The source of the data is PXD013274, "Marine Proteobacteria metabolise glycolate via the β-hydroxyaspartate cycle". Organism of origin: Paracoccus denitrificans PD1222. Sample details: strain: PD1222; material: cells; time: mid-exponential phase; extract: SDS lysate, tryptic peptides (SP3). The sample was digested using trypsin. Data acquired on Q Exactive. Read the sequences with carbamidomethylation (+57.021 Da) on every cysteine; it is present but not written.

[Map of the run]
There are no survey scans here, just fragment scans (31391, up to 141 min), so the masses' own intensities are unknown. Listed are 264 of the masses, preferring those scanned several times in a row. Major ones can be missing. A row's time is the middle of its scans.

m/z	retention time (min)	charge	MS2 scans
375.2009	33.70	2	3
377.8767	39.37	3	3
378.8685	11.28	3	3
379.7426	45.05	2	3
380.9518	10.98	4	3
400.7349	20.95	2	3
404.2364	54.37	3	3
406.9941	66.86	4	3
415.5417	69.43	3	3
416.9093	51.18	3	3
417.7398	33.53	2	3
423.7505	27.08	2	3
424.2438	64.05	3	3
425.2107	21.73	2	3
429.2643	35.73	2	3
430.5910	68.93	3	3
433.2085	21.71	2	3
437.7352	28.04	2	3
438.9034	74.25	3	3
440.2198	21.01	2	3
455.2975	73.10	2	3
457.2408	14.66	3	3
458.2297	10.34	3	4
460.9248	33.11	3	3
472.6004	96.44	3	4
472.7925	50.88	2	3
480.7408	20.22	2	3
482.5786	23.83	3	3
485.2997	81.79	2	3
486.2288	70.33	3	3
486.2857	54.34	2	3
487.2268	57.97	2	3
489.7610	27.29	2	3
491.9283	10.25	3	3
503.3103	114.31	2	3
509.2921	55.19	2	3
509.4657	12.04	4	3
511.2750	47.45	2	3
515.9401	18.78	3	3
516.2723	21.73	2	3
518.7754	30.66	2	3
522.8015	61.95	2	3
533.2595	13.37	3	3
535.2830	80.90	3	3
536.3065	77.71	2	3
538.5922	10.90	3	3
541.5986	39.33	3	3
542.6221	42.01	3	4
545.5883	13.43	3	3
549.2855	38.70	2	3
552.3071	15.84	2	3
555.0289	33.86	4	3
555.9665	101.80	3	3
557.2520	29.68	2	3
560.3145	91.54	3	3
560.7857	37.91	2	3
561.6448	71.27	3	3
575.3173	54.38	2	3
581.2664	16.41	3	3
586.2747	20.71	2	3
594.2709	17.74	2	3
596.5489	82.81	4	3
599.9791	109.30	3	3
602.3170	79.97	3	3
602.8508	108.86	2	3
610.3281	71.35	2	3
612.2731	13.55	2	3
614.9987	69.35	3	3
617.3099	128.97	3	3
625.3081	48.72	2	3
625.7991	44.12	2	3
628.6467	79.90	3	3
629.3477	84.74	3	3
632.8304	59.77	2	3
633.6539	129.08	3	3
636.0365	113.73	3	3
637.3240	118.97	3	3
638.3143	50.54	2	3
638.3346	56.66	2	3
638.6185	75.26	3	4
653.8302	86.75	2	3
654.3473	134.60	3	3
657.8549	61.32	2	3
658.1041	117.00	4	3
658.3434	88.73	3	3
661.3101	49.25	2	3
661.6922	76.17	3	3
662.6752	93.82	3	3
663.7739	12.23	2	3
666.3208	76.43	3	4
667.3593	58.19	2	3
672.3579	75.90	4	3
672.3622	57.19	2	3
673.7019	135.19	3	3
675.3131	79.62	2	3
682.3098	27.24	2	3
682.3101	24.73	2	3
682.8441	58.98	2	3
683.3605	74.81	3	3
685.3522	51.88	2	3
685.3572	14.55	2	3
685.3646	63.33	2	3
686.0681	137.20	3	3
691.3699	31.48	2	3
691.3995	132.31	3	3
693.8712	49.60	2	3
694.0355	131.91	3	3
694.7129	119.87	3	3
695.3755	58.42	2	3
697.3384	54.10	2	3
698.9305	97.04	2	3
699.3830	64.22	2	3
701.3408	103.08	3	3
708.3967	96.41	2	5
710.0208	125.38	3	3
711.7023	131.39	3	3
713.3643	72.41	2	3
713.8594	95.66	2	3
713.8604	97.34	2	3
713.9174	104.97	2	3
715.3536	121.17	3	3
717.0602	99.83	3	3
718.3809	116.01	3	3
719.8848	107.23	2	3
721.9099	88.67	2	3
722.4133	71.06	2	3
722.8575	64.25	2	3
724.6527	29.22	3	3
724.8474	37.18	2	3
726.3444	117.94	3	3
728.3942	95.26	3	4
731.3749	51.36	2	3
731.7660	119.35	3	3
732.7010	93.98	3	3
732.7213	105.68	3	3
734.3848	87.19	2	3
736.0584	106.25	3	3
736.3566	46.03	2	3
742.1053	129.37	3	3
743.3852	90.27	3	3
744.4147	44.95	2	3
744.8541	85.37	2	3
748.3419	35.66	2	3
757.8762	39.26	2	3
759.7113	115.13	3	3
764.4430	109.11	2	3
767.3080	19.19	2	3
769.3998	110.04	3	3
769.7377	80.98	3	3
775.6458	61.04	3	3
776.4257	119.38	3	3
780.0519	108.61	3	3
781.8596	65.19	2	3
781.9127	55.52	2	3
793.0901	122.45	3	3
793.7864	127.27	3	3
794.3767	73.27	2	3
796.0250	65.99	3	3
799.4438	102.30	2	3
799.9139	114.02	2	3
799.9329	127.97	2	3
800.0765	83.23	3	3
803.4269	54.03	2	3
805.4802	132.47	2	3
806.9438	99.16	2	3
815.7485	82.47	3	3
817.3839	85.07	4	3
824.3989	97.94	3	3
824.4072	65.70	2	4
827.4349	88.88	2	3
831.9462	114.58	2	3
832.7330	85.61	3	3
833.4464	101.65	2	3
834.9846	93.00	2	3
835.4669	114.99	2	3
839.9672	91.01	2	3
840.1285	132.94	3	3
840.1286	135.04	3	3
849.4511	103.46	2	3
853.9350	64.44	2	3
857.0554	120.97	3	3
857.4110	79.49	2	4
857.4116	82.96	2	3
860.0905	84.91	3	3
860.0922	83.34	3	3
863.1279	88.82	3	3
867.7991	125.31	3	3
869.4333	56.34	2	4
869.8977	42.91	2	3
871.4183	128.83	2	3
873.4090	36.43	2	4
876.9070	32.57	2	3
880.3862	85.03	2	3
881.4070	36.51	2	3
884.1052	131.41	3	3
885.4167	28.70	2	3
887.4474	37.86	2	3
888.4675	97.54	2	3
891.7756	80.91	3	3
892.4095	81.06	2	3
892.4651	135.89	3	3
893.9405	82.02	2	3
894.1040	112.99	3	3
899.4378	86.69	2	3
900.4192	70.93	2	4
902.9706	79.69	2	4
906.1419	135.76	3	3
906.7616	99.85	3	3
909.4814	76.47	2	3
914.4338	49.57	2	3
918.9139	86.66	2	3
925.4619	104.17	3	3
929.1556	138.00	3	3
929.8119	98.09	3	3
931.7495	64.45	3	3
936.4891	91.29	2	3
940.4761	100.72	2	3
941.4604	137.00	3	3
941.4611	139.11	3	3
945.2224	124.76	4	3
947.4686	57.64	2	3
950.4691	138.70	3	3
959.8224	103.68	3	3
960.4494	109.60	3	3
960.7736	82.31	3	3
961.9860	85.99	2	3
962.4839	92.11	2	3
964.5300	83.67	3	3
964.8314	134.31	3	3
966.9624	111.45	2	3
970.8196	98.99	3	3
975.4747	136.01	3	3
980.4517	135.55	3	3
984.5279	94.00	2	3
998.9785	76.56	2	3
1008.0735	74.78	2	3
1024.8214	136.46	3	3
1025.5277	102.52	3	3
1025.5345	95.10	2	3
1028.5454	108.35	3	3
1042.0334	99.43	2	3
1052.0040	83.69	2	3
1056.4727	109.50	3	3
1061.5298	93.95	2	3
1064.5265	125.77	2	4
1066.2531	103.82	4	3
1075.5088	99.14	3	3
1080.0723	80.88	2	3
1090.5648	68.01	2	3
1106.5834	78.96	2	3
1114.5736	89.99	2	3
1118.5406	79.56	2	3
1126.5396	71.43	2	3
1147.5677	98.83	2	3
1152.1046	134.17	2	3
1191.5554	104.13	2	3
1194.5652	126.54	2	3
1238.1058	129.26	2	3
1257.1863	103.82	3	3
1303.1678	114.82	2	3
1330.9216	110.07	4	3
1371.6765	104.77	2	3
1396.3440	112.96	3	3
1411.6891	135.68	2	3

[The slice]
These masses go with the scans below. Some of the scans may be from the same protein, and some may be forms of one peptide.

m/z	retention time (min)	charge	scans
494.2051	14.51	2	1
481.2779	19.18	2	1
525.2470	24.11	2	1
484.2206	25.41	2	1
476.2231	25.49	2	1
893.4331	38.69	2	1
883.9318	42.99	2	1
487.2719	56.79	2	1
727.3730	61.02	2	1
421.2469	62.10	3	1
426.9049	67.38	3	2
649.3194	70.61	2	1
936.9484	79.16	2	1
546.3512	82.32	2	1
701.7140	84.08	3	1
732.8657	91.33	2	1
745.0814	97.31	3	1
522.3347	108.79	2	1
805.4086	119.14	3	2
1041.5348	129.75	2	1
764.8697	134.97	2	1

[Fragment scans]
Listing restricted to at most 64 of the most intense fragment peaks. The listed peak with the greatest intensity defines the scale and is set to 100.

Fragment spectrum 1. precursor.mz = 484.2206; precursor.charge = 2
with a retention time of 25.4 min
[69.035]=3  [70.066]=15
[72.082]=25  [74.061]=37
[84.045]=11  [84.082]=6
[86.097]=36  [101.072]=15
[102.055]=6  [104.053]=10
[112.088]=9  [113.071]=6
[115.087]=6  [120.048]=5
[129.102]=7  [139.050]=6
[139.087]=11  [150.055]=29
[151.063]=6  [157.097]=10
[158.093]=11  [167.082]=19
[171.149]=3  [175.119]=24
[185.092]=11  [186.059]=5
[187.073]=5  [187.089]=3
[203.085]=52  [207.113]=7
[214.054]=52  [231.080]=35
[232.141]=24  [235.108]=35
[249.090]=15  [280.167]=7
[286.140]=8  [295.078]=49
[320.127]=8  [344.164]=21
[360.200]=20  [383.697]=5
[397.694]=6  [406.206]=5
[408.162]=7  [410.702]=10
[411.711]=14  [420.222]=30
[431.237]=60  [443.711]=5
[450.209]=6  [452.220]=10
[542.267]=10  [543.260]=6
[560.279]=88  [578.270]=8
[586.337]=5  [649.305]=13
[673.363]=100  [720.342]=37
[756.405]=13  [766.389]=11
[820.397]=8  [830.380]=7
Marked peaks: 175.119 [y1]; 232.141 [y2]; 360.200 [y3]; 431.237 [y4]; 560.279 [y5]; 673.363 [y6]; 820.397 [y7]; 410.702 [y7++]; 295.078 [b2]; 408.162 [b3]; 158.093 [y1-NH3]; 542.267 [y5-H2O]; 756.405 [y7-CH4SO]; 231.080 [b2-CH4SO]; 344.164 [b3-CH4SO]; 120.048 [a1]; 452.220 [parent-CH4SO++]; 84.045 [E-H2O immonium]; 86.097 [L/I immonium]; 101.072 [Q immonium]; 102.055 [E immonium]; 104.053 [M immonium]; 112.088 [R-NH3 immonium]
Matches:
- M(ox)M(ox)LEAQGR (very high, 99%)
Source protein: DNA-directed RNA polymerase subunit omega (rpoZ, A1B1V8)

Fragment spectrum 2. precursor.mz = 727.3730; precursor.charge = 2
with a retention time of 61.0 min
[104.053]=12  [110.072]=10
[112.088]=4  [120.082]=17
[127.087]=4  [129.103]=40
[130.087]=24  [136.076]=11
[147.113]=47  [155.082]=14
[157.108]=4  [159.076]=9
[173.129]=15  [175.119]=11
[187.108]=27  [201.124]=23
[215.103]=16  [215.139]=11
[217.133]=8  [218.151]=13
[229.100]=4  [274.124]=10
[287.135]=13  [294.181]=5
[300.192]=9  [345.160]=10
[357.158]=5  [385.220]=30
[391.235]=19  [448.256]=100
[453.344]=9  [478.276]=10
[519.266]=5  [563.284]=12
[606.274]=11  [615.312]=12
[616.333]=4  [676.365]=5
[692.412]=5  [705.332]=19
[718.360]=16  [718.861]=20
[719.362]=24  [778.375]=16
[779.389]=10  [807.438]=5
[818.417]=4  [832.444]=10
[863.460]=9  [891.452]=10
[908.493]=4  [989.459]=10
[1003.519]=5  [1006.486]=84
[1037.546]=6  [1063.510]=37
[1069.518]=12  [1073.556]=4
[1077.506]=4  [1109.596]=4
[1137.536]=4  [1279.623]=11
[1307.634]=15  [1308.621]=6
Marked peaks: 147.113 [y1]; 294.181 [y2]; 391.235 [y3]; 448.256 [y4]; 563.284 [y5]; 676.365 [y6]; 1069.518 [y9]; 385.220 [b3]; 615.312 [b5]; 778.375 [b6]; 891.452 [b7]; 1006.486 [b8]; 1063.510 [b9]; 1307.634 [b11]; 129.103 [y1-H2O]; 130.087 [y1-NH3]; 1279.623 [y11-H2O]; 989.459 [b8-NH3]; 863.460 [a7]; 718.360 [parent-H2O++]; 718.861 [parent-NH3++]; 127.087 [GP-CO internal]; 155.082 [GP internal]; 112.088 [R-NH3 immonium]; 120.082 [F immonium]; 136.076 [Y immonium]; 719.362 [parent-NH3++ isotope]
Matches:
- RIDTEYLDGPFK (very high, 99%)
Source protein: Cyclase/dehydrase (Pden_3870, A1B8U2)

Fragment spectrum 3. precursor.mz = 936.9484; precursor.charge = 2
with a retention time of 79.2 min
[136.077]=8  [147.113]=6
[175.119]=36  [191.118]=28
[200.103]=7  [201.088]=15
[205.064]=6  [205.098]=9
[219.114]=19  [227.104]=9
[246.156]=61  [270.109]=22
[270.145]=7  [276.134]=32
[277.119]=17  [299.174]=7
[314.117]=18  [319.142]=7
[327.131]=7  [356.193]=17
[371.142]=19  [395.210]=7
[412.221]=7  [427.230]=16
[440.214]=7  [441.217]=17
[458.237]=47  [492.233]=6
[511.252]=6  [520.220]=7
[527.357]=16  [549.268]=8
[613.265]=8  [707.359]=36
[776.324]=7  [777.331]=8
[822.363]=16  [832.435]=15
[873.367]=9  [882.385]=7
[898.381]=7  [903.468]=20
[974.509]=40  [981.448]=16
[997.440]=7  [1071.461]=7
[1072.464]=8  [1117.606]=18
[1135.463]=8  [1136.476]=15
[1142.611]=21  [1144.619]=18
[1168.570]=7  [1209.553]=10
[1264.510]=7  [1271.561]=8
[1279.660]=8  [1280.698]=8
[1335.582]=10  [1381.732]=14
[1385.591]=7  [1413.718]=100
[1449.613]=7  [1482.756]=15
Marked peaks: 175.119 [y1]; 246.156 [y2]; 458.237 [y4]; 832.435 [y7]; 903.468 [y8]; 974.509 [y9]; 1144.619 [y11]; 1413.718 [y14]; 707.359 [y14++]; 201.088 [b2]; 314.117 [b3-H2O]; 371.142 [b4-H2O]; 200.103 [AQ internal]; 270.109 [PGD internal]; 327.131 [PGDG internal]; 440.214 [PGDGI internal]; 511.252 [PGDGIA internal]
Matches:
- EAMGAPGDGIAAQFVPDAR (very high, 99%)
Source protein: L-lysine 2,3-aminomutase (Pden_1666, A1B2L9)
Probably co-isolated: AFGFNAQTEEYGDM(ox)FK/2 at m/z 935.90, with 147.113 [y1]; 219.114 [b2]; 276.134 [b3]; 441.217 [y3]; 613.265 [y5]; 1135.463 [y9]

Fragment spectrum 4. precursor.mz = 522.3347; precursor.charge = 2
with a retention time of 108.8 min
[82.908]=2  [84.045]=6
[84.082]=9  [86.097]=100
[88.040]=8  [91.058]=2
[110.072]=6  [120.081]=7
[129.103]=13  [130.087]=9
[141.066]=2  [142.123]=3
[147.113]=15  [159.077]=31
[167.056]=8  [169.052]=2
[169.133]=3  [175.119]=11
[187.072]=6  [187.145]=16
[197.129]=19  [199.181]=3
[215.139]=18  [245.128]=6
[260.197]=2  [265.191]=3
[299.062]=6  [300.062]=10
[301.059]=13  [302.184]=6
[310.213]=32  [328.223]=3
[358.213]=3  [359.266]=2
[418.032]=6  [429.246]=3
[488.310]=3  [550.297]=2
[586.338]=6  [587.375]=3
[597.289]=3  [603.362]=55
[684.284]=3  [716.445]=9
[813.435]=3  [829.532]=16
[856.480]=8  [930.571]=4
Marked peaks: 175.119 [y1]; 603.362 [y5]; 302.184 [y5++]; 716.445 [y6]; 829.532 [y7]; 930.571 [y8]; 215.139 [b2]; 328.223 [b3]; 586.338 [y5-NH3]; 197.129 [b2-H2O]; 310.213 [b3-H2O]; 187.145 [a2]; 245.128 [PF internal]; 358.213 [LPF internal]; 86.097 [L/I immonium]; 120.081 [F immonium]
Matches:
- LTLLPFIAR (very high, 99%)
Source protein: Dihydrolipoamide acetyltransferase component of pyruvate dehydrogenase complex (Pden_4759, A1BBC6)

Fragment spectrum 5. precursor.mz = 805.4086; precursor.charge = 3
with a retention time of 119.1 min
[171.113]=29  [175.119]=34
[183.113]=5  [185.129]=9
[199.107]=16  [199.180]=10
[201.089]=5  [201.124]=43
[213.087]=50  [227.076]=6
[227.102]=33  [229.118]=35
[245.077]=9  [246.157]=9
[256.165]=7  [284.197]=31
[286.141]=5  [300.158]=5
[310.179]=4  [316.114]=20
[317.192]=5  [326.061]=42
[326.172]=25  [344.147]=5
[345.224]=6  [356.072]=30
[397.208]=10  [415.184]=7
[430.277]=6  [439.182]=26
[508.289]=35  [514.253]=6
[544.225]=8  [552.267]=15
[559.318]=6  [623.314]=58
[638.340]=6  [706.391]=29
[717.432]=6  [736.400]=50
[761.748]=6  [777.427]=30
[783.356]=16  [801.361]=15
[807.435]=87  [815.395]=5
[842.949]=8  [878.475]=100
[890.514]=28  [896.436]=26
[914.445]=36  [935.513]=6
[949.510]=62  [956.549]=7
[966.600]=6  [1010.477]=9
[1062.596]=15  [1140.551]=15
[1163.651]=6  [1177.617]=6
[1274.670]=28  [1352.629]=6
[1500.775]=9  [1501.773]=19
Marked peaks: 175.119 [y1]; 246.157 [y2]; 345.224 [y3]; 508.289 [y4]; 623.314 [y5]; 736.400 [y6]; 807.435 [y7]; 878.475 [y8]; 949.510 [y9]; 1062.596 [y10]; 1177.617 [y11]; 1274.670 [y12]; 1500.775 [y14]; 229.118 [b2]; 514.253 [b5]; 801.361 [b8]; 914.445 [b9]; 1140.551 [b11]; 1352.629 [b13]; 310.179 [b3-H2O]; 783.356 [b8-H2O]; 896.436 [b9-H2O]; 201.124 [a2]; 171.113 [VA internal]; 185.129 [LA internal]; 199.107 [PE-CO internal]; 213.087 [PD internal]; 227.102 [PE internal]; 256.165 [VVG internal]; 286.141 [VGE internal]; 300.158 [DLA internal]; 316.114 [GEE internal]; 326.172 [PDL internal]; 397.208 [PDLA internal]; 415.184 [VGEE internal]; 439.182 [PEPD internal]; 552.267 [PEPDL internal]
Matches:
- EVVGEEGTLPEPDLAAALDYVAR (very high, 99%)
Source protein: L-lysine 2,3-aminomutase (Pden_1666, A1B2L9)

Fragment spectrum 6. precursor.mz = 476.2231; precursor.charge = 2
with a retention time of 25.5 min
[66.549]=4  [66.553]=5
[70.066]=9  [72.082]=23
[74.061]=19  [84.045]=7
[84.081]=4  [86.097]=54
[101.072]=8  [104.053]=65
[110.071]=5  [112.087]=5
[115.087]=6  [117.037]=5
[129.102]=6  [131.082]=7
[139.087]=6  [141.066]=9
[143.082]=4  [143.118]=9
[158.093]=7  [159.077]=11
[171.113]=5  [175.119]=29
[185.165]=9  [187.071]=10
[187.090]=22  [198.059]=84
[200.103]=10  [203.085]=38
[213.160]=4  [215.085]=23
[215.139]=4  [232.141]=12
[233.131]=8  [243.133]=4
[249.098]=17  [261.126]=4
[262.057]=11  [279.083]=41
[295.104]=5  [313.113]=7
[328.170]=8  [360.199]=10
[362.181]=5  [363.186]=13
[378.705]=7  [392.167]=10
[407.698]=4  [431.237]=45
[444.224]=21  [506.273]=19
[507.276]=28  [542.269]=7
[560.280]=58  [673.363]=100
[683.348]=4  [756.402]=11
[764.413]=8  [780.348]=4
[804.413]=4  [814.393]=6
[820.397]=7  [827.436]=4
Relative to scan 1, this peptide measures about 16.00 Da lighter. Shared peaks include scan 1's y1, y2, y3, y4, y5, y6 and y7. Shifted by that mass: that scan's b2 to 279.083, b3 to 392.167.
Marked peaks: 175.119 [y1]; 232.141 [y2]; 360.199 [y3]; 431.237 [y4]; 560.280 [y5]; 673.363 [y6]; 820.397 [y7]; 279.083 [b2]; 392.167 [b3]; 158.093 [y1-NH3]; 542.269 [y5-H2O]; 756.402 [y7-CH4SO]; 215.085 [b2-CH4SO]; 328.170 [b3-CH4SO]; 444.224 [parent-CH4SO++]; 200.103 [AQ internal]; 215.139 [LE-CO internal]; 233.131 [M(ox)L-CO internal]; 243.133 [LE internal]; 261.126 [M(ox)L internal]; 84.045 [E-H2O immonium]; 86.097 [L/I immonium]; 101.072 [Q immonium]; 104.053 [M immonium]; 112.087 [R-NH3 immonium]
Matches:
- MM(ox)LEAQGR (moderate, 80%)
- M(ox)MLEAQGR (very low, 15%)
Positional isomers that this scan does not fully resolve.
Source protein: DNA-directed RNA polymerase subunit omega (rpoZ, A1B1V8)

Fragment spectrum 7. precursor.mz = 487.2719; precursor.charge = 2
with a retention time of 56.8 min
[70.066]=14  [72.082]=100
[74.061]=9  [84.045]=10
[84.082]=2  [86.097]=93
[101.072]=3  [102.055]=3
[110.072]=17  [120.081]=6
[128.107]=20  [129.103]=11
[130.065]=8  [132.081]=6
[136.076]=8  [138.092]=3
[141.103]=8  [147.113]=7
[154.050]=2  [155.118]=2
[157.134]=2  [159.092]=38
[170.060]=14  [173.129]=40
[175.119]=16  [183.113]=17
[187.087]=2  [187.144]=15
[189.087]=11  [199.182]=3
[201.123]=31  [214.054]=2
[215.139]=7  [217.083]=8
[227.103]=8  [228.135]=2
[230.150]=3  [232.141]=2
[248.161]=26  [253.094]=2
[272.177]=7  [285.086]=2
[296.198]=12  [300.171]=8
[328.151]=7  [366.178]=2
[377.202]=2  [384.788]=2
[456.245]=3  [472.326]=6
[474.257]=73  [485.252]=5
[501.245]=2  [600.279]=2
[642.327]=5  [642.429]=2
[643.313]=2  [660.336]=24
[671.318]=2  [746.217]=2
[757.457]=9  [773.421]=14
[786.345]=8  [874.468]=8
Marked peaks: 147.113 [y1]; 248.161 [y2]; 377.202 [y3]; 474.257 [y4]; 660.336 [y5]; 773.421 [y6]; 874.468 [y7]; 201.123 [b2]; 129.103 [y1-H2O]; 230.150 [y2-H2O]; 456.245 [y4-H2O]; 642.327 [y5-H2O]; 643.313 [y5-NH3]; 183.113 [b2-H2O]; 296.198 [b3-H2O]; 173.129 [a2]; 187.144 [TL-CO internal]; 215.139 [TL internal]; 227.103 [PE internal]; 272.177 [LW-CO internal]; 300.171 [LW internal]; 328.151 [PET internal]; 70.066 [P immonium]; 72.082 [V immonium]; 74.061 [T immonium]; 84.045 [E-H2O immonium]; 84.082 [K-NH3 immonium]; 86.097 [L/I immonium]; 102.055 [E immonium]; 159.092 [W immonium]
Matches:
- VTLWPETK (very high, 99%)
Source protein: Cyclase/dehydrase (Pden_3870, A1B8U2)

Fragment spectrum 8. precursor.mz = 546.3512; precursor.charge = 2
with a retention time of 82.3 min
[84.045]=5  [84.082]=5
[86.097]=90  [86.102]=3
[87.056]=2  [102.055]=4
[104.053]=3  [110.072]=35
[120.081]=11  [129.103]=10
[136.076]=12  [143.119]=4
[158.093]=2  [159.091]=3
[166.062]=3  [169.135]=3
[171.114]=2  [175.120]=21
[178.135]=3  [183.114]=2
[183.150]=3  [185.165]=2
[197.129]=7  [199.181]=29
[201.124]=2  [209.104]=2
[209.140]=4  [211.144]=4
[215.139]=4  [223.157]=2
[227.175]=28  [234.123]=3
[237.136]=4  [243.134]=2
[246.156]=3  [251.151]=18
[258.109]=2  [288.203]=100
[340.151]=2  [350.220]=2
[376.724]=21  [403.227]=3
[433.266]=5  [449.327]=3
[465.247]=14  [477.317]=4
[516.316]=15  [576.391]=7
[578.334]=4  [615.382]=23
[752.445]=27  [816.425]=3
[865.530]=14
Marked peaks: 175.120 [y1]; 288.203 [y2]; 403.227 [y3]; 516.316 [y4]; 615.382 [y5]; 752.445 [y6]; 376.724 [y6++]; 865.530 [y7]; 433.266 [y7++]; 227.175 [b2]; 477.317 [b4]; 576.391 [b5]; 158.093 [y1-NH3]; 199.181 [a2]; 449.327 [a4]; 209.140 [HV-CO internal]; 223.157 [LH-CO internal]; 237.136 [HV internal]; 251.151 [LH internal]; 350.220 [LHV internal]; 465.247 [HVLD internal]; 86.097 [L/I immonium]; 110.072 [H immonium]
Matches:
- LLLHVLDLR (very high, 99%)
Source protein: Multisubunit potassium/proton antiporter, PhaE subunit (Pden_1286, A1B1J7)

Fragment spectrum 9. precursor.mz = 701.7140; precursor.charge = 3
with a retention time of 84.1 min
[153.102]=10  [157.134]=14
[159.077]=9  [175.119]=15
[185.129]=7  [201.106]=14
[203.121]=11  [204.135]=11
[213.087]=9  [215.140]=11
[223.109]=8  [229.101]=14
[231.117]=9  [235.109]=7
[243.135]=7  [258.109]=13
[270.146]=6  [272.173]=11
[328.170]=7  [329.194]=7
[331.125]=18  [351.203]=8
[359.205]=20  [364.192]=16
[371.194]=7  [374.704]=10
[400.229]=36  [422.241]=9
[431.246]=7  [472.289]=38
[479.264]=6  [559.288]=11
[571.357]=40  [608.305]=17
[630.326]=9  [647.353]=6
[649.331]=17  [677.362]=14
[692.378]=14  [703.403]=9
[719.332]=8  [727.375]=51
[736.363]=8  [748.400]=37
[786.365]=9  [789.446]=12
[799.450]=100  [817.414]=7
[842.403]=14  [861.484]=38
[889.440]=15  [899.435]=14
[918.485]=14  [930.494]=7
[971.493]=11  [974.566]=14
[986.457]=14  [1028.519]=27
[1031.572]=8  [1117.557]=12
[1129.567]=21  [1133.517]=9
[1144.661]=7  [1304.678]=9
Marked peaks: 175.119 [y1]; 272.173 [y2]; 359.205 [y3]; 472.289 [y4]; 571.357 [y5]; 799.450 [y7]; 400.229 [y7++]; 971.493 [y9]; 1028.519 [y10]; 1129.567 [y11]; 270.146 [b3]; 649.331 [b6]; 748.400 [b7]; 374.704 [b7++]; 861.484 [b8]; 431.246 [b8++]; 974.566 [b9]; 1304.678 [b13]; 422.241 [b8-H2O++]; 157.134 [AI-CO internal]; 159.077 [TG internal]; 185.129 [AI internal]; 201.106 [PM-CO internal]; 203.121 [MV-CO internal]; 213.087 [DP internal]; 229.101 [PM internal]; 231.117 [MV internal]; 328.170 [PMV internal]; 331.125 [TGGD internal]; 479.264 [IHEV internal]; 647.353 [PAIHEV internal]
Matches:
- TPAIHEVILTGGDPMVLSPR (very high, 99%)
Source protein: L-lysine 2,3-aminomutase (Pden_1666, A1B2L9)
Probably co-isolated: LTHPDLPDLDFDPATEGPR/3 at m/z 702.68, with 215.140 [b2]; 329.194 [y3]; 559.288 [y5]; 630.326 [y6]; 677.362 [b6]; 727.375 [y7]; 842.403 [y8]; 889.440 [b8]; 1117.557 [b10]

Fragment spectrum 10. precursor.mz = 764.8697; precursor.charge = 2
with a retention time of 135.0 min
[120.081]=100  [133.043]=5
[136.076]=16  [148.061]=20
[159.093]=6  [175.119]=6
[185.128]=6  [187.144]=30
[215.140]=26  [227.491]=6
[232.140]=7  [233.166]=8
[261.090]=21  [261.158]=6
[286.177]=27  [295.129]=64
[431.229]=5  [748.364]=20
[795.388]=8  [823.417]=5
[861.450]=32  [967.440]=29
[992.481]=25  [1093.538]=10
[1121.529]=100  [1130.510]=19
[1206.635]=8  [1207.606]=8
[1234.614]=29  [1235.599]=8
Marked peaks: 148.061 [y1]; 295.129 [y2]; 748.364 [b6]; 861.450 [b7]; 431.229 [b7++]; 992.481 [b8]; 1121.529 [b9]; 1234.614 [b10]; 1093.538 [a9]; 185.128 [AL internal]; 233.166 [IF-CO internal]; 261.090 [ME internal]; 261.158 [IF internal]; 120.081 [F immonium]; 136.076 [Y immonium]
Matches:
- DRYEALLMEIFE (very high, 99%)
Source protein: Multisubunit potassium/proton antiporter, PhaE subunit (Pden_1286, A1B1J7)

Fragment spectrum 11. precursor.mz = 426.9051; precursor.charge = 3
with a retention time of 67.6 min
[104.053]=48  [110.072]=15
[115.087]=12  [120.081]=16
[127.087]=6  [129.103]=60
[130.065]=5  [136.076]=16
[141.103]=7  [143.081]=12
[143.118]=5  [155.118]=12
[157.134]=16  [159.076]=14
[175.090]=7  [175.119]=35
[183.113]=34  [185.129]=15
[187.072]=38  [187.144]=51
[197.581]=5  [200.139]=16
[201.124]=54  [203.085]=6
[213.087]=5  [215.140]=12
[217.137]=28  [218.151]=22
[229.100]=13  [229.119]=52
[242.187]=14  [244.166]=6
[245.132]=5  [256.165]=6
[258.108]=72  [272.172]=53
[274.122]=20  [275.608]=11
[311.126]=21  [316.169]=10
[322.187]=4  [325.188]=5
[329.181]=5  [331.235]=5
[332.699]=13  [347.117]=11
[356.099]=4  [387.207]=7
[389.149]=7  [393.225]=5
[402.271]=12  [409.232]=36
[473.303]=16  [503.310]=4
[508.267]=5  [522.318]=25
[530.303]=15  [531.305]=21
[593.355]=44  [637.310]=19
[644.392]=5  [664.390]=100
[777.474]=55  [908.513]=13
Marked peaks: 175.119 [y1]; 272.172 [y2]; 409.232 [y3]; 522.318 [y4]; 593.355 [y5]; 664.390 [y6]; 332.699 [y6++]; 777.474 [y7]; 908.513 [y8]; 229.119 [b2]; 201.124 [a2]; 115.087 [AA-CO internal]; 143.081 [AA internal]; 157.134 [LA-CO internal]; 159.076 [DA-CO internal]; 175.090 [AM-CO internal]; 185.129 [LA internal]; 187.072 [DA internal]; 203.085 [AM internal]; 217.137 [ML-CO internal]; 245.132 [ML internal]; 256.165 [LAA internal]; 258.108 [DAA internal]; 274.122 [AAM internal]; 316.169 [AML internal]; 322.187 [ALH internal]; 387.207 [AAML internal]; 389.149 [DAAM internal]; 393.225 [AALH internal]; 104.053 [M immonium]; 110.072 [H immonium]
Matches:
- IDAAMLAALHPR (very high, 99%)
Source protein: L-lysine 2,3-aminomutase (Pden_1666, A1B2L9)

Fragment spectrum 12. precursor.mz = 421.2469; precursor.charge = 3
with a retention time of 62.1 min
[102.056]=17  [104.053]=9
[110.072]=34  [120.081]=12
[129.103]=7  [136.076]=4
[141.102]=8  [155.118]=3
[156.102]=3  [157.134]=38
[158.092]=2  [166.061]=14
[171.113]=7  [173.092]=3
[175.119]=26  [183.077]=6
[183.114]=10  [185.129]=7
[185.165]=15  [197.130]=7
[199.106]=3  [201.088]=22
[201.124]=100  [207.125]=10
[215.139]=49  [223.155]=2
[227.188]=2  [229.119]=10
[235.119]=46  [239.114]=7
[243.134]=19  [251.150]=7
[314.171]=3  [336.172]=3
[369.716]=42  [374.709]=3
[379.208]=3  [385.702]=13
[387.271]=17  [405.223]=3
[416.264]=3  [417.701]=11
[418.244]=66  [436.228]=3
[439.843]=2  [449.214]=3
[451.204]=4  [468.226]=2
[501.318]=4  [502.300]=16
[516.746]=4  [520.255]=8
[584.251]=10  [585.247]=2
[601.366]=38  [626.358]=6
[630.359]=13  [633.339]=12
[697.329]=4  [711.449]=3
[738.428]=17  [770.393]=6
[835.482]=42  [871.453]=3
Marked peaks: 175.119 [y1]; 387.271 [y3]; 502.300 [y4]; 601.366 [y5]; 738.428 [y6]; 369.716 [y6++]; 835.482 [y7]; 418.244 [y7++]; 243.134 [b2]; 314.171 [b3]; 158.092 [y1-NH3]; 215.139 [a2]; 157.134 [AI-CO internal]; 173.092 [EA-CO internal]; 183.077 [EA-H2O internal]; 185.129 [AI internal]; 201.088 [EA internal]; 201.124 [DI-CO internal]; 207.125 [PH-CO internal]; 229.119 [DI internal]; 235.119 [PH internal]; 449.214 [PHVD internal]; 102.056 [E immonium]; 110.072 [H immonium]
Matches:
- LEAIPHVDIVR (very high, 99%)
Source protein: L-lysine 2,3-aminomutase (Pden_1666, A1B2L9)

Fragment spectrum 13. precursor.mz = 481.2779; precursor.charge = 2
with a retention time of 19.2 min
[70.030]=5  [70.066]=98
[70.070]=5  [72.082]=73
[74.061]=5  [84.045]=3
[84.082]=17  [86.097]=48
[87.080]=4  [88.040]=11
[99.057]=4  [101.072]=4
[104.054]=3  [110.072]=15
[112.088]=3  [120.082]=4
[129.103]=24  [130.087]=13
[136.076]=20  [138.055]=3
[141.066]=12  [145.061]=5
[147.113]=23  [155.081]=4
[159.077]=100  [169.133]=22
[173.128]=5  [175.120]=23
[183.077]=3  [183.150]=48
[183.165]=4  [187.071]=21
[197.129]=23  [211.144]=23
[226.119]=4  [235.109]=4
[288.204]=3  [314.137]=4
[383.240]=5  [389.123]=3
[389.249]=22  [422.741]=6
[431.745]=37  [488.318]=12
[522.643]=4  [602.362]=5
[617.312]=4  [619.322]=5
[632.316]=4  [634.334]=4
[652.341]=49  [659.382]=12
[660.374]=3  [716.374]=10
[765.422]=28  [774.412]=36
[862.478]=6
Marked peaks: 147.113 [y1]; 383.240 [y3]; 652.341 [y6]; 765.422 [y7]; 862.478 [y8]; 431.745 [y8++]; 197.129 [b2]; 716.374 [b7]; 129.103 [y1-H2O]; 130.087 [y1-NH3]; 634.334 [y6-H2O]; 422.741 [y8-H2O++]; 169.133 [a2]; 155.081 [GP internal]; 183.150 [PL-CO internal]; 211.144 [PL internal]; 70.066 [P immonium]; 72.082 [V immonium]; 84.082 [K-NH3 immonium]; 86.097 [L/I immonium]; 88.040 [D immonium]; 110.072 [H immonium]
Matches:
- VPLGPDHVK (very high, 99%)
Source protein: L-lysine 2,3-aminomutase (Pden_1666, A1B2L9)

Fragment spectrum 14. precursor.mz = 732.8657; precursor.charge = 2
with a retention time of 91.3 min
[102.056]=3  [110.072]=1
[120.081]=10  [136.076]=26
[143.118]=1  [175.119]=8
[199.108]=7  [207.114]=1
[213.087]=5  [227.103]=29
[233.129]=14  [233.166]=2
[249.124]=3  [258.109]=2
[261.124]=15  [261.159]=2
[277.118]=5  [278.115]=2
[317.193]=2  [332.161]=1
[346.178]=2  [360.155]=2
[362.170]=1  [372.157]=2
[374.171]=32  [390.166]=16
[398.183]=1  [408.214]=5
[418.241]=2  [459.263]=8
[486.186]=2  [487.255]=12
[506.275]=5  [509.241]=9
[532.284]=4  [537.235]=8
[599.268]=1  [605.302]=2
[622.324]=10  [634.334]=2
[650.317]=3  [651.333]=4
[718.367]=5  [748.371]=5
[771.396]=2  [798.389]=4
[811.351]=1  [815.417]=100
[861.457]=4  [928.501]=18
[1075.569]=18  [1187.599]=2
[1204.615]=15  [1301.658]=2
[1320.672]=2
Marked peaks: 175.119 [y1]; 317.193 [y3]; 418.241 [y4]; 532.284 [y5]; 718.367 [y6]; 815.417 [y7]; 408.214 [y7++]; 928.501 [y8]; 1075.569 [y9]; 1204.615 [y10]; 1301.658 [y11]; 651.333 [y11++]; 261.124 [b2]; 390.166 [b3]; 537.235 [b4]; 650.317 [b5]; 798.389 [y7-NH3]; 372.157 [b3-H2O]; 233.129 [a2]; 362.170 [a3]; 509.241 [a4]; 622.324 [a5]; 199.108 [PE-CO internal]; 227.103 [PE internal]; 233.166 [FL-CO internal]; 249.124 [EF-CO internal]; 261.159 [FL internal]; 277.118 [EF internal]; 374.171 [PEF internal]; 398.183 [PWN internal]; 487.255 [PEFL internal]; 102.056 [E immonium]; 120.081 [F immonium]; 136.076 [Y immonium]
Matches:
- YPEFLPWNTAAR (very high, 99%)
Source protein: Cyclase/dehydrase (Pden_3870, A1B8U2)
Probably co-isolated: YNPDGSEIPDFVLNQPAYR/3 at m/z 732.35, with 278.115 [b2]; 506.275 [y4]; 634.334 [y5]; 748.371 [y6]; 861.457 [y7]

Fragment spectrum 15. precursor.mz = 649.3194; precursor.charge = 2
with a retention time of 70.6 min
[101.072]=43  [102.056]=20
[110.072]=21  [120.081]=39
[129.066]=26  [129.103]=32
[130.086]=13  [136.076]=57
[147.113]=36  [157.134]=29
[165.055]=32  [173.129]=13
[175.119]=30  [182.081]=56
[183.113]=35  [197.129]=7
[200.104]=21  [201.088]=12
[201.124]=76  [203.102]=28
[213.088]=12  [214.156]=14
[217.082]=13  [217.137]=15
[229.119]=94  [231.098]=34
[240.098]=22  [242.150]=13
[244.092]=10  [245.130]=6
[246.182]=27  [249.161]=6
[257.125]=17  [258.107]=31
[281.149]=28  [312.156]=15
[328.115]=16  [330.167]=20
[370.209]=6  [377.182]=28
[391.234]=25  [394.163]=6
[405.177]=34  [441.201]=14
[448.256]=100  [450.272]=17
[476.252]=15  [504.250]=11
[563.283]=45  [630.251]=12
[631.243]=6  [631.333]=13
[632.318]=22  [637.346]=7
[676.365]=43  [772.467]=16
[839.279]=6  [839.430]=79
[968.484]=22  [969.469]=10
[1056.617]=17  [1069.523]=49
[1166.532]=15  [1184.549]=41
Compared with scan 2, the neutral mass is about 156.11 Da lighter. Shared peaks include that scan's y1, y3, y4, y5, y6 and y9. Moved by the same mass: scan 2's b3 to 229.119 (b2 here).
Marked peaks: 147.113 [y1]; 391.234 [y3]; 448.256 [y4]; 563.283 [y5]; 676.365 [y6]; 839.430 [y7]; 1069.523 [y9]; 1184.549 [y10]; 229.119 [b2]; 330.167 [b3]; 129.103 [y1-H2O]; 130.086 [y1-NH3]; 1166.532 [y10-H2O]; 312.156 [b3-H2O]; 441.201 [b4-H2O]; 201.124 [a2]; 203.102 [TE-CO internal]; 213.088 [TE-H2O internal]; 217.082 [DT internal]; 231.098 [TE internal]; 245.130 [PF internal]; 394.163 [TEY internal]; 102.056 [E immonium]; 120.081 [F immonium]; 136.076 [Y immonium]
Matches:
- IDTEYLDGPFK (very high, 99%)
Source protein: Cyclase/dehydrase (Pden_3870, A1B8U2)

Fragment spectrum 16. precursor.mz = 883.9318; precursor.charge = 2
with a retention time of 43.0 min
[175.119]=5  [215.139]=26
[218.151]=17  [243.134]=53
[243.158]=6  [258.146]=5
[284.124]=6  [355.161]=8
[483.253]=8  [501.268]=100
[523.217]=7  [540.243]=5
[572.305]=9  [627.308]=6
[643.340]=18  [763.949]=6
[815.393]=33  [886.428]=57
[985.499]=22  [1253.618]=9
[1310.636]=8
Marked peaks: 218.151 [y2]; 501.268 [y5]; 572.305 [y6]; 643.340 [y7]; 815.393 [y9]; 886.428 [y10]; 985.499 [y11]; 1253.618 [y14]; 627.308 [y14++]; 1310.636 [y15]; 243.134 [b2]; 483.253 [y5-H2O]; 215.139 [a2]; 284.124 [PGE internal]; 355.161 [DAAP internal]
Matches:
- LEVDGPGNVAGDAAPGEAK (very high, 99%)
Source protein: Dihydrolipoamide acetyltransferase component of pyruvate dehydrogenase complex (Pden_4759, A1BBC6)

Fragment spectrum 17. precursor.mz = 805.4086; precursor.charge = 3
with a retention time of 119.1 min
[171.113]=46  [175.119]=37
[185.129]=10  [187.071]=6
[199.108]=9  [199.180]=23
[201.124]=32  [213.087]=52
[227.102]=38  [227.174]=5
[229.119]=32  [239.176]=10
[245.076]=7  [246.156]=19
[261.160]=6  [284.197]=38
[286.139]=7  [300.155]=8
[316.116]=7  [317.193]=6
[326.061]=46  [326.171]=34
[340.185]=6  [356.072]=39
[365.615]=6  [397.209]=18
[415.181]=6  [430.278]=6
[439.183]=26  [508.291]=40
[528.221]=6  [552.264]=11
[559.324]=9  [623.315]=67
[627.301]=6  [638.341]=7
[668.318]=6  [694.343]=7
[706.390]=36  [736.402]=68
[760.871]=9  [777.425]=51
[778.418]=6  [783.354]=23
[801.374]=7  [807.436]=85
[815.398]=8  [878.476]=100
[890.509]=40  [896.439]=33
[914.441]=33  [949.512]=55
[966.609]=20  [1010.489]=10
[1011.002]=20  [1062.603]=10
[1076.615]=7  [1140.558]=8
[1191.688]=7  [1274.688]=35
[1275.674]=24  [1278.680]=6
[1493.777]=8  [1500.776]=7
The same precursor as scan 5 and at about the same time. Recurring here: that scan's y5, y6, y7, y8, y9, y10, y12 and y14.
Marked peaks: 175.119 [y1]; 246.156 [y2]; 508.291 [y4]; 623.315 [y5]; 736.402 [y6]; 807.436 [y7]; 878.476 [y8]; 949.512 [y9]; 1062.603 [y10]; 1274.688 [y12]; 1500.776 [y14]; 229.119 [b2]; 801.374 [b8]; 914.441 [b9]; 1140.558 [b11]; 783.354 [b8-H2O]; 896.439 [b9-H2O]; 201.124 [a2]; 171.113 [VA internal]; 185.129 [LA internal]; 187.071 [GE internal]; 199.108 [PE-CO internal]; 213.087 [PD internal]; 227.102 [PE internal]; 286.139 [VGE internal]; 300.155 [DLA internal]; 316.116 [GEE internal]; 326.171 [PDL internal]; 340.185 [LPE internal]; 397.209 [PDLA internal]; 415.181 [VGEE internal]; 439.183 [PEPD internal]
Matches:
- EVVGEEGTLPEPDLAAALDYVAR (very high, 99%)
Source protein: L-lysine 2,3-aminomutase (Pden_1666, A1B2L9)

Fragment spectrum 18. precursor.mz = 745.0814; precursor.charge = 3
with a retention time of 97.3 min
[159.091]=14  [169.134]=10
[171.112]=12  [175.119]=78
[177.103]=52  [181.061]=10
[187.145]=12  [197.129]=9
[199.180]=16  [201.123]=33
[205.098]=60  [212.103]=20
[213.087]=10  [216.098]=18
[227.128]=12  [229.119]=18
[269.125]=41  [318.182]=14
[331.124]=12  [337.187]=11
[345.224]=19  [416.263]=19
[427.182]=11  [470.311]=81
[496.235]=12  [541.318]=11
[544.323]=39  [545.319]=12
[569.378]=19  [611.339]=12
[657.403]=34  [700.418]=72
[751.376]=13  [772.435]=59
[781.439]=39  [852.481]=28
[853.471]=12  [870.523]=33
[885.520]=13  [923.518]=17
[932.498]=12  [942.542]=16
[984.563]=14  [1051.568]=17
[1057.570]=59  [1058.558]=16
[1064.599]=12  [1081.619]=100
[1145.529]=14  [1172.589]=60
Marked peaks: 175.119 [y1]; 470.311 [y4]; 569.378 [y5]; 700.418 [y6]; 870.523 [y8]; 984.563 [y9]; 1081.619 [y10]; 541.318 [y10++]; 205.098 [b2]; 611.339 [b6]; 781.439 [b8]; 852.481 [b9]; 923.518 [b10]; 1051.568 [b11]; 1064.599 [y10-NH3]; 177.103 [a2]; 169.134 [VP-CO internal]; 171.112 [LG internal]; 197.129 [VP internal]; 212.103 [PN internal]; 269.125 [PNG internal]
Matches:
- FGGVHLGIAAQTPNGLMVPVVR (very high, 99%)
Source protein: Dihydrolipoamide acetyltransferase component of pyruvate dehydrogenase complex (Pden_4759, A1BBC6)

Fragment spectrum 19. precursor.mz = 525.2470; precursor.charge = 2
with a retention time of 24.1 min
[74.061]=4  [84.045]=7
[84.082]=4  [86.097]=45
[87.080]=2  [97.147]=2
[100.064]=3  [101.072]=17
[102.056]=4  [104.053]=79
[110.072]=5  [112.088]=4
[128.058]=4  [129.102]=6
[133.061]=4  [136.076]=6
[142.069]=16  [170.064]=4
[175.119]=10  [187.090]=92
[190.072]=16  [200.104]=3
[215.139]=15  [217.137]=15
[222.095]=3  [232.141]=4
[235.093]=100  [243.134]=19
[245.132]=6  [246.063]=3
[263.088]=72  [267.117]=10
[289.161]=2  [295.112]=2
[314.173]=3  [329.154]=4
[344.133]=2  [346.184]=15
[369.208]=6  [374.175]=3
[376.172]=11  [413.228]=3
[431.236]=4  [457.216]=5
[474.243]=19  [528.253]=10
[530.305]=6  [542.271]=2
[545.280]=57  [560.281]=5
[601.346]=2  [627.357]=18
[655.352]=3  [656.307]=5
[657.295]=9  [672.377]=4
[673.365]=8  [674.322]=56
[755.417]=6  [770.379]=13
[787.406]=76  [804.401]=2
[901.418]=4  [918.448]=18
Marked peaks: 133.061 [y1]; 289.161 [y2]; 346.184 [y3]; 474.243 [y4]; 545.280 [y5]; 674.322 [y6]; 787.406 [y7]; 918.448 [y8]; 263.088 [b2]; 376.172 [b3]; 329.154 [y3-NH3]; 457.216 [y4-NH3]; 528.253 [y5-NH3]; 656.307 [y6-H2O]; 657.295 [y6-NH3]; 770.379 [y7-NH3]; 901.418 [y8-NH3]; 235.093 [a2]; 200.104 [AQ internal]; 215.139 [LE-CO internal]; 217.137 [ML-CO internal]; 243.134 [LE internal]; 245.132 [ML internal]; 314.173 [LEA internal]; 374.175 [MLE internal]; 413.228 [AQGR internal]; 84.045 [E-H2O immonium]; 86.097 [L/I immonium]; 101.072 [Q immonium]; 102.056 [E immonium]; 104.053 [M immonium]; 112.088 [R-NH3 immonium]
Matches:
- MMLEAQGRN (very high, 99%)
Source protein: DNA-directed RNA polymerase subunit omega (rpoZ, A1B1V8)

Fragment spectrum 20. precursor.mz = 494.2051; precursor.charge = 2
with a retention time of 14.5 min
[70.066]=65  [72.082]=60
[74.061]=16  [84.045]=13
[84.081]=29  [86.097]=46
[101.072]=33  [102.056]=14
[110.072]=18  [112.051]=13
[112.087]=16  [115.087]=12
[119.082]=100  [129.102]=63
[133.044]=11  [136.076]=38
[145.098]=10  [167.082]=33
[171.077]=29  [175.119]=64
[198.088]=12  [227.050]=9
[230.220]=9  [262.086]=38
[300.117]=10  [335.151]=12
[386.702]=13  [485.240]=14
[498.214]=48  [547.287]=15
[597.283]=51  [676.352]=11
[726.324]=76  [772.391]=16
Marked peaks: 175.119 [y1]; 335.151 [y2]; 498.214 [y3]; 597.283 [y4]; 726.324 [y5]; 262.086 [b2]; 74.061 [a1]; 72.082 [V immonium]; 84.045 [E-H2O immonium]; 102.056 [E immonium]; 112.087 [R-NH3 immonium]; 133.044 [C(cam) immonium]; 136.076 [Y immonium]
Matches:
- TCEVYCR (very high, 99%)
Source protein: L-lysine 2,3-aminomutase (Pden_1666, A1B2L9)

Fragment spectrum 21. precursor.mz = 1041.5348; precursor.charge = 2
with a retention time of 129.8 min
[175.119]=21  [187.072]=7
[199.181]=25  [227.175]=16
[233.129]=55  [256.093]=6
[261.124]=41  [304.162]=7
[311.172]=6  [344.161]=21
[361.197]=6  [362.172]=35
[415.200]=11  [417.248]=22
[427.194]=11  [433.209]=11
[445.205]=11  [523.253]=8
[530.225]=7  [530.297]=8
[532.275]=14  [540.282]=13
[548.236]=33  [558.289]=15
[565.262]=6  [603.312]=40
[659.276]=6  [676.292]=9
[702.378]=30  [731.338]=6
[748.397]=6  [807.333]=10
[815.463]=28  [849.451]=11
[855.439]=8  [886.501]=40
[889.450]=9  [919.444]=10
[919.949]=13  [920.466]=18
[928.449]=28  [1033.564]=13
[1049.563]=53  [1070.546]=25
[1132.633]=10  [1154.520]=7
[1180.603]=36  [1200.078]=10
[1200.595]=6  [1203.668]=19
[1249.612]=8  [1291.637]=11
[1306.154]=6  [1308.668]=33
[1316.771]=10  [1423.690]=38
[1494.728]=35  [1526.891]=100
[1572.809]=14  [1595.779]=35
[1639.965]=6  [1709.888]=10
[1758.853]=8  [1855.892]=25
Marked peaks: 175.119 [y1]; 304.162 [y2]; 417.248 [y3]; 532.275 [y4]; 603.312 [y5]; 702.378 [y6]; 815.463 [y7]; 886.501 [y8]; 1049.563 [y9]; 1180.603 [y10]; 1308.668 [y11]; 1423.690 [y12]; 1494.728 [y13]; 1595.779 [y14]; 1758.853 [y15]; 1855.892 [y16]; 928.449 [y16++]; 227.175 [b2]; 1291.637 [y11-NH3]; 919.444 [y16-H2O++]; 199.181 [a2]; 187.072 [AD internal]; 233.129 [PY-CO internal]; 261.124 [PY internal]; 344.161 [PYT-H2O internal]; 362.172 [PYT internal]; 433.209 [PYTA internal]; 548.236 [PYTAD internal]; 676.292 [PYTADQ internal]; 919.949 [y16-H2O++ isotope]
Matches:
- ILPYTADQMYALVADIER (very high, 99%)
Source protein: Cyclase/dehydrase (Pden_3870, A1B8U2)

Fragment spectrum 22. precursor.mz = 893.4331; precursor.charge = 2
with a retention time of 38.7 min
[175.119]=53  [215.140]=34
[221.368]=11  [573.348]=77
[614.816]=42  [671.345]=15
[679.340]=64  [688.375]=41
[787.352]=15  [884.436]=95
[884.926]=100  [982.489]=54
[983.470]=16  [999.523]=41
Marked peaks: 175.119 [y1]; 573.348 [y4]; 688.375 [y5]; 999.523 [y8]; 614.816 [y10++]; 679.340 [y11++]; 787.352 [b7]; 983.470 [b9]; 671.345 [y5-NH3]; 982.489 [y8-NH3]; 215.140 [a2]; 884.436 [parent-H2O++]; 884.926 [parent-NH3++]
Matches:
- EIADETQPVDDLRER (very high, 99%)
Source protein: DNA-directed RNA polymerase subunit omega (rpoZ, A1B1V8)

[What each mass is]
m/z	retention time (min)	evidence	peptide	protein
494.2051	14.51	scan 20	TCEVYCR	L-lysine 2,3-aminomutase (A1B2L9)
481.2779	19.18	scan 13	VPLGPDHVK	L-lysine 2,3-aminomutase (A1B2L9)
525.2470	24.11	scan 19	MMLEAQGRN	rpoZ
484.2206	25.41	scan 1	M(ox)M(ox)LEAQGR	rpoZ
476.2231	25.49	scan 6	MM(ox)LEAQGR (site uncertain)	rpoZ
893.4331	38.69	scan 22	EIADETQPVDDLRER	rpoZ
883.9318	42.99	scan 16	LEVDGPGNVAGDAAPGEAK	Dihydrolipoamide acetyltransferase component of pyruvate dehydrogenase complex (A1BBC6)
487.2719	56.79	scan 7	VTLWPETK	Cyclase/dehydrase (A1B8U2)
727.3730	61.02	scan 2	RIDTEYLDGPFK	Cyclase/dehydrase (A1B8U2)
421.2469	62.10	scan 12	LEAIPHVDIVR	L-lysine 2,3-aminomutase (A1B2L9)
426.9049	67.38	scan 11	IDAAMLAALHPR	L-lysine 2,3-aminomutase (A1B2L9)
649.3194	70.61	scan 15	IDTEYLDGPFK	Cyclase/dehydrase (A1B8U2)
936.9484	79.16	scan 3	EAMGAPGDGIAAQFVPDAR	L-lysine 2,3-aminomutase (A1B2L9)
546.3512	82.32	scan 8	LLLHVLDLR	Multisubunit potassium/proton antiporter, PhaE subunit (A1B1J7)
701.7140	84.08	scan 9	TPAIHEVILTGGDPMVLSPR	L-lysine 2,3-aminomutase (A1B2L9)
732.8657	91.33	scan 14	YPEFLPWNTAAR	Cyclase/dehydrase (A1B8U2)
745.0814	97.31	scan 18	FGGVHLGIAAQTPNGLMVPVVR	Dihydrolipoamide acetyltransferase component of pyruvate dehydrogenase complex (A1BBC6)
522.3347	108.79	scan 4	LTLLPFIAR	Dihydrolipoamide acetyltransferase component of pyruvate dehydrogenase complex (A1BBC6)
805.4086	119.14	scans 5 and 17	EVVGEEGTLPEPDLAAALDYVAR	L-lysine 2,3-aminomutase (A1B2L9)
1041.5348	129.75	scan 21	ILPYTADQMYALVADIER	Cyclase/dehydrase (A1B8U2)
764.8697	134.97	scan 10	DRYEALLMEIFE	Multisubunit potassium/proton antiporter, PhaE subunit (A1B1J7)

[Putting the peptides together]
- Scans 1, 6, 19 and 22: 3 peptides of DNA-directed RNA polymerase subunit omega (rpoZ, A1B1V8). These scans cover residues 52-66 and 110-118 of its 118 residues.
- Scans 2, 7, 14, 15 and 21: 5 peptides of Cyclase/dehydrase (Pden_3870, A1B8U2). These scans cover residues 9-38 and 71-90 of its 150 residues.
- Scans 3, 5, 9, 11, 12, 13, 17 and 20: 7 peptides of L-lysine 2,3-aminomutase (Pden_1666, A1B2L9). These scans cover residues 63-81, 120-126, 132-174, 183-193, 206-217 and 334-342 of its 366 residues.
- Scans 4, 16 and 18: 3 peptides of Dihydrolipoamide acetyltransferase component of pyruvate dehydrogenase complex (Pden_4759, A1BBC6). These scans cover residues 77-95, 254-262 and 288-309 of its 429 residues.
- Scans 8 and 10: 2 peptides of Multisubunit potassium/proton antiporter, PhaE subunit (Pden_1286, A1B1J7). These scans cover residues 132-140 and 151-162 of its 162 residues.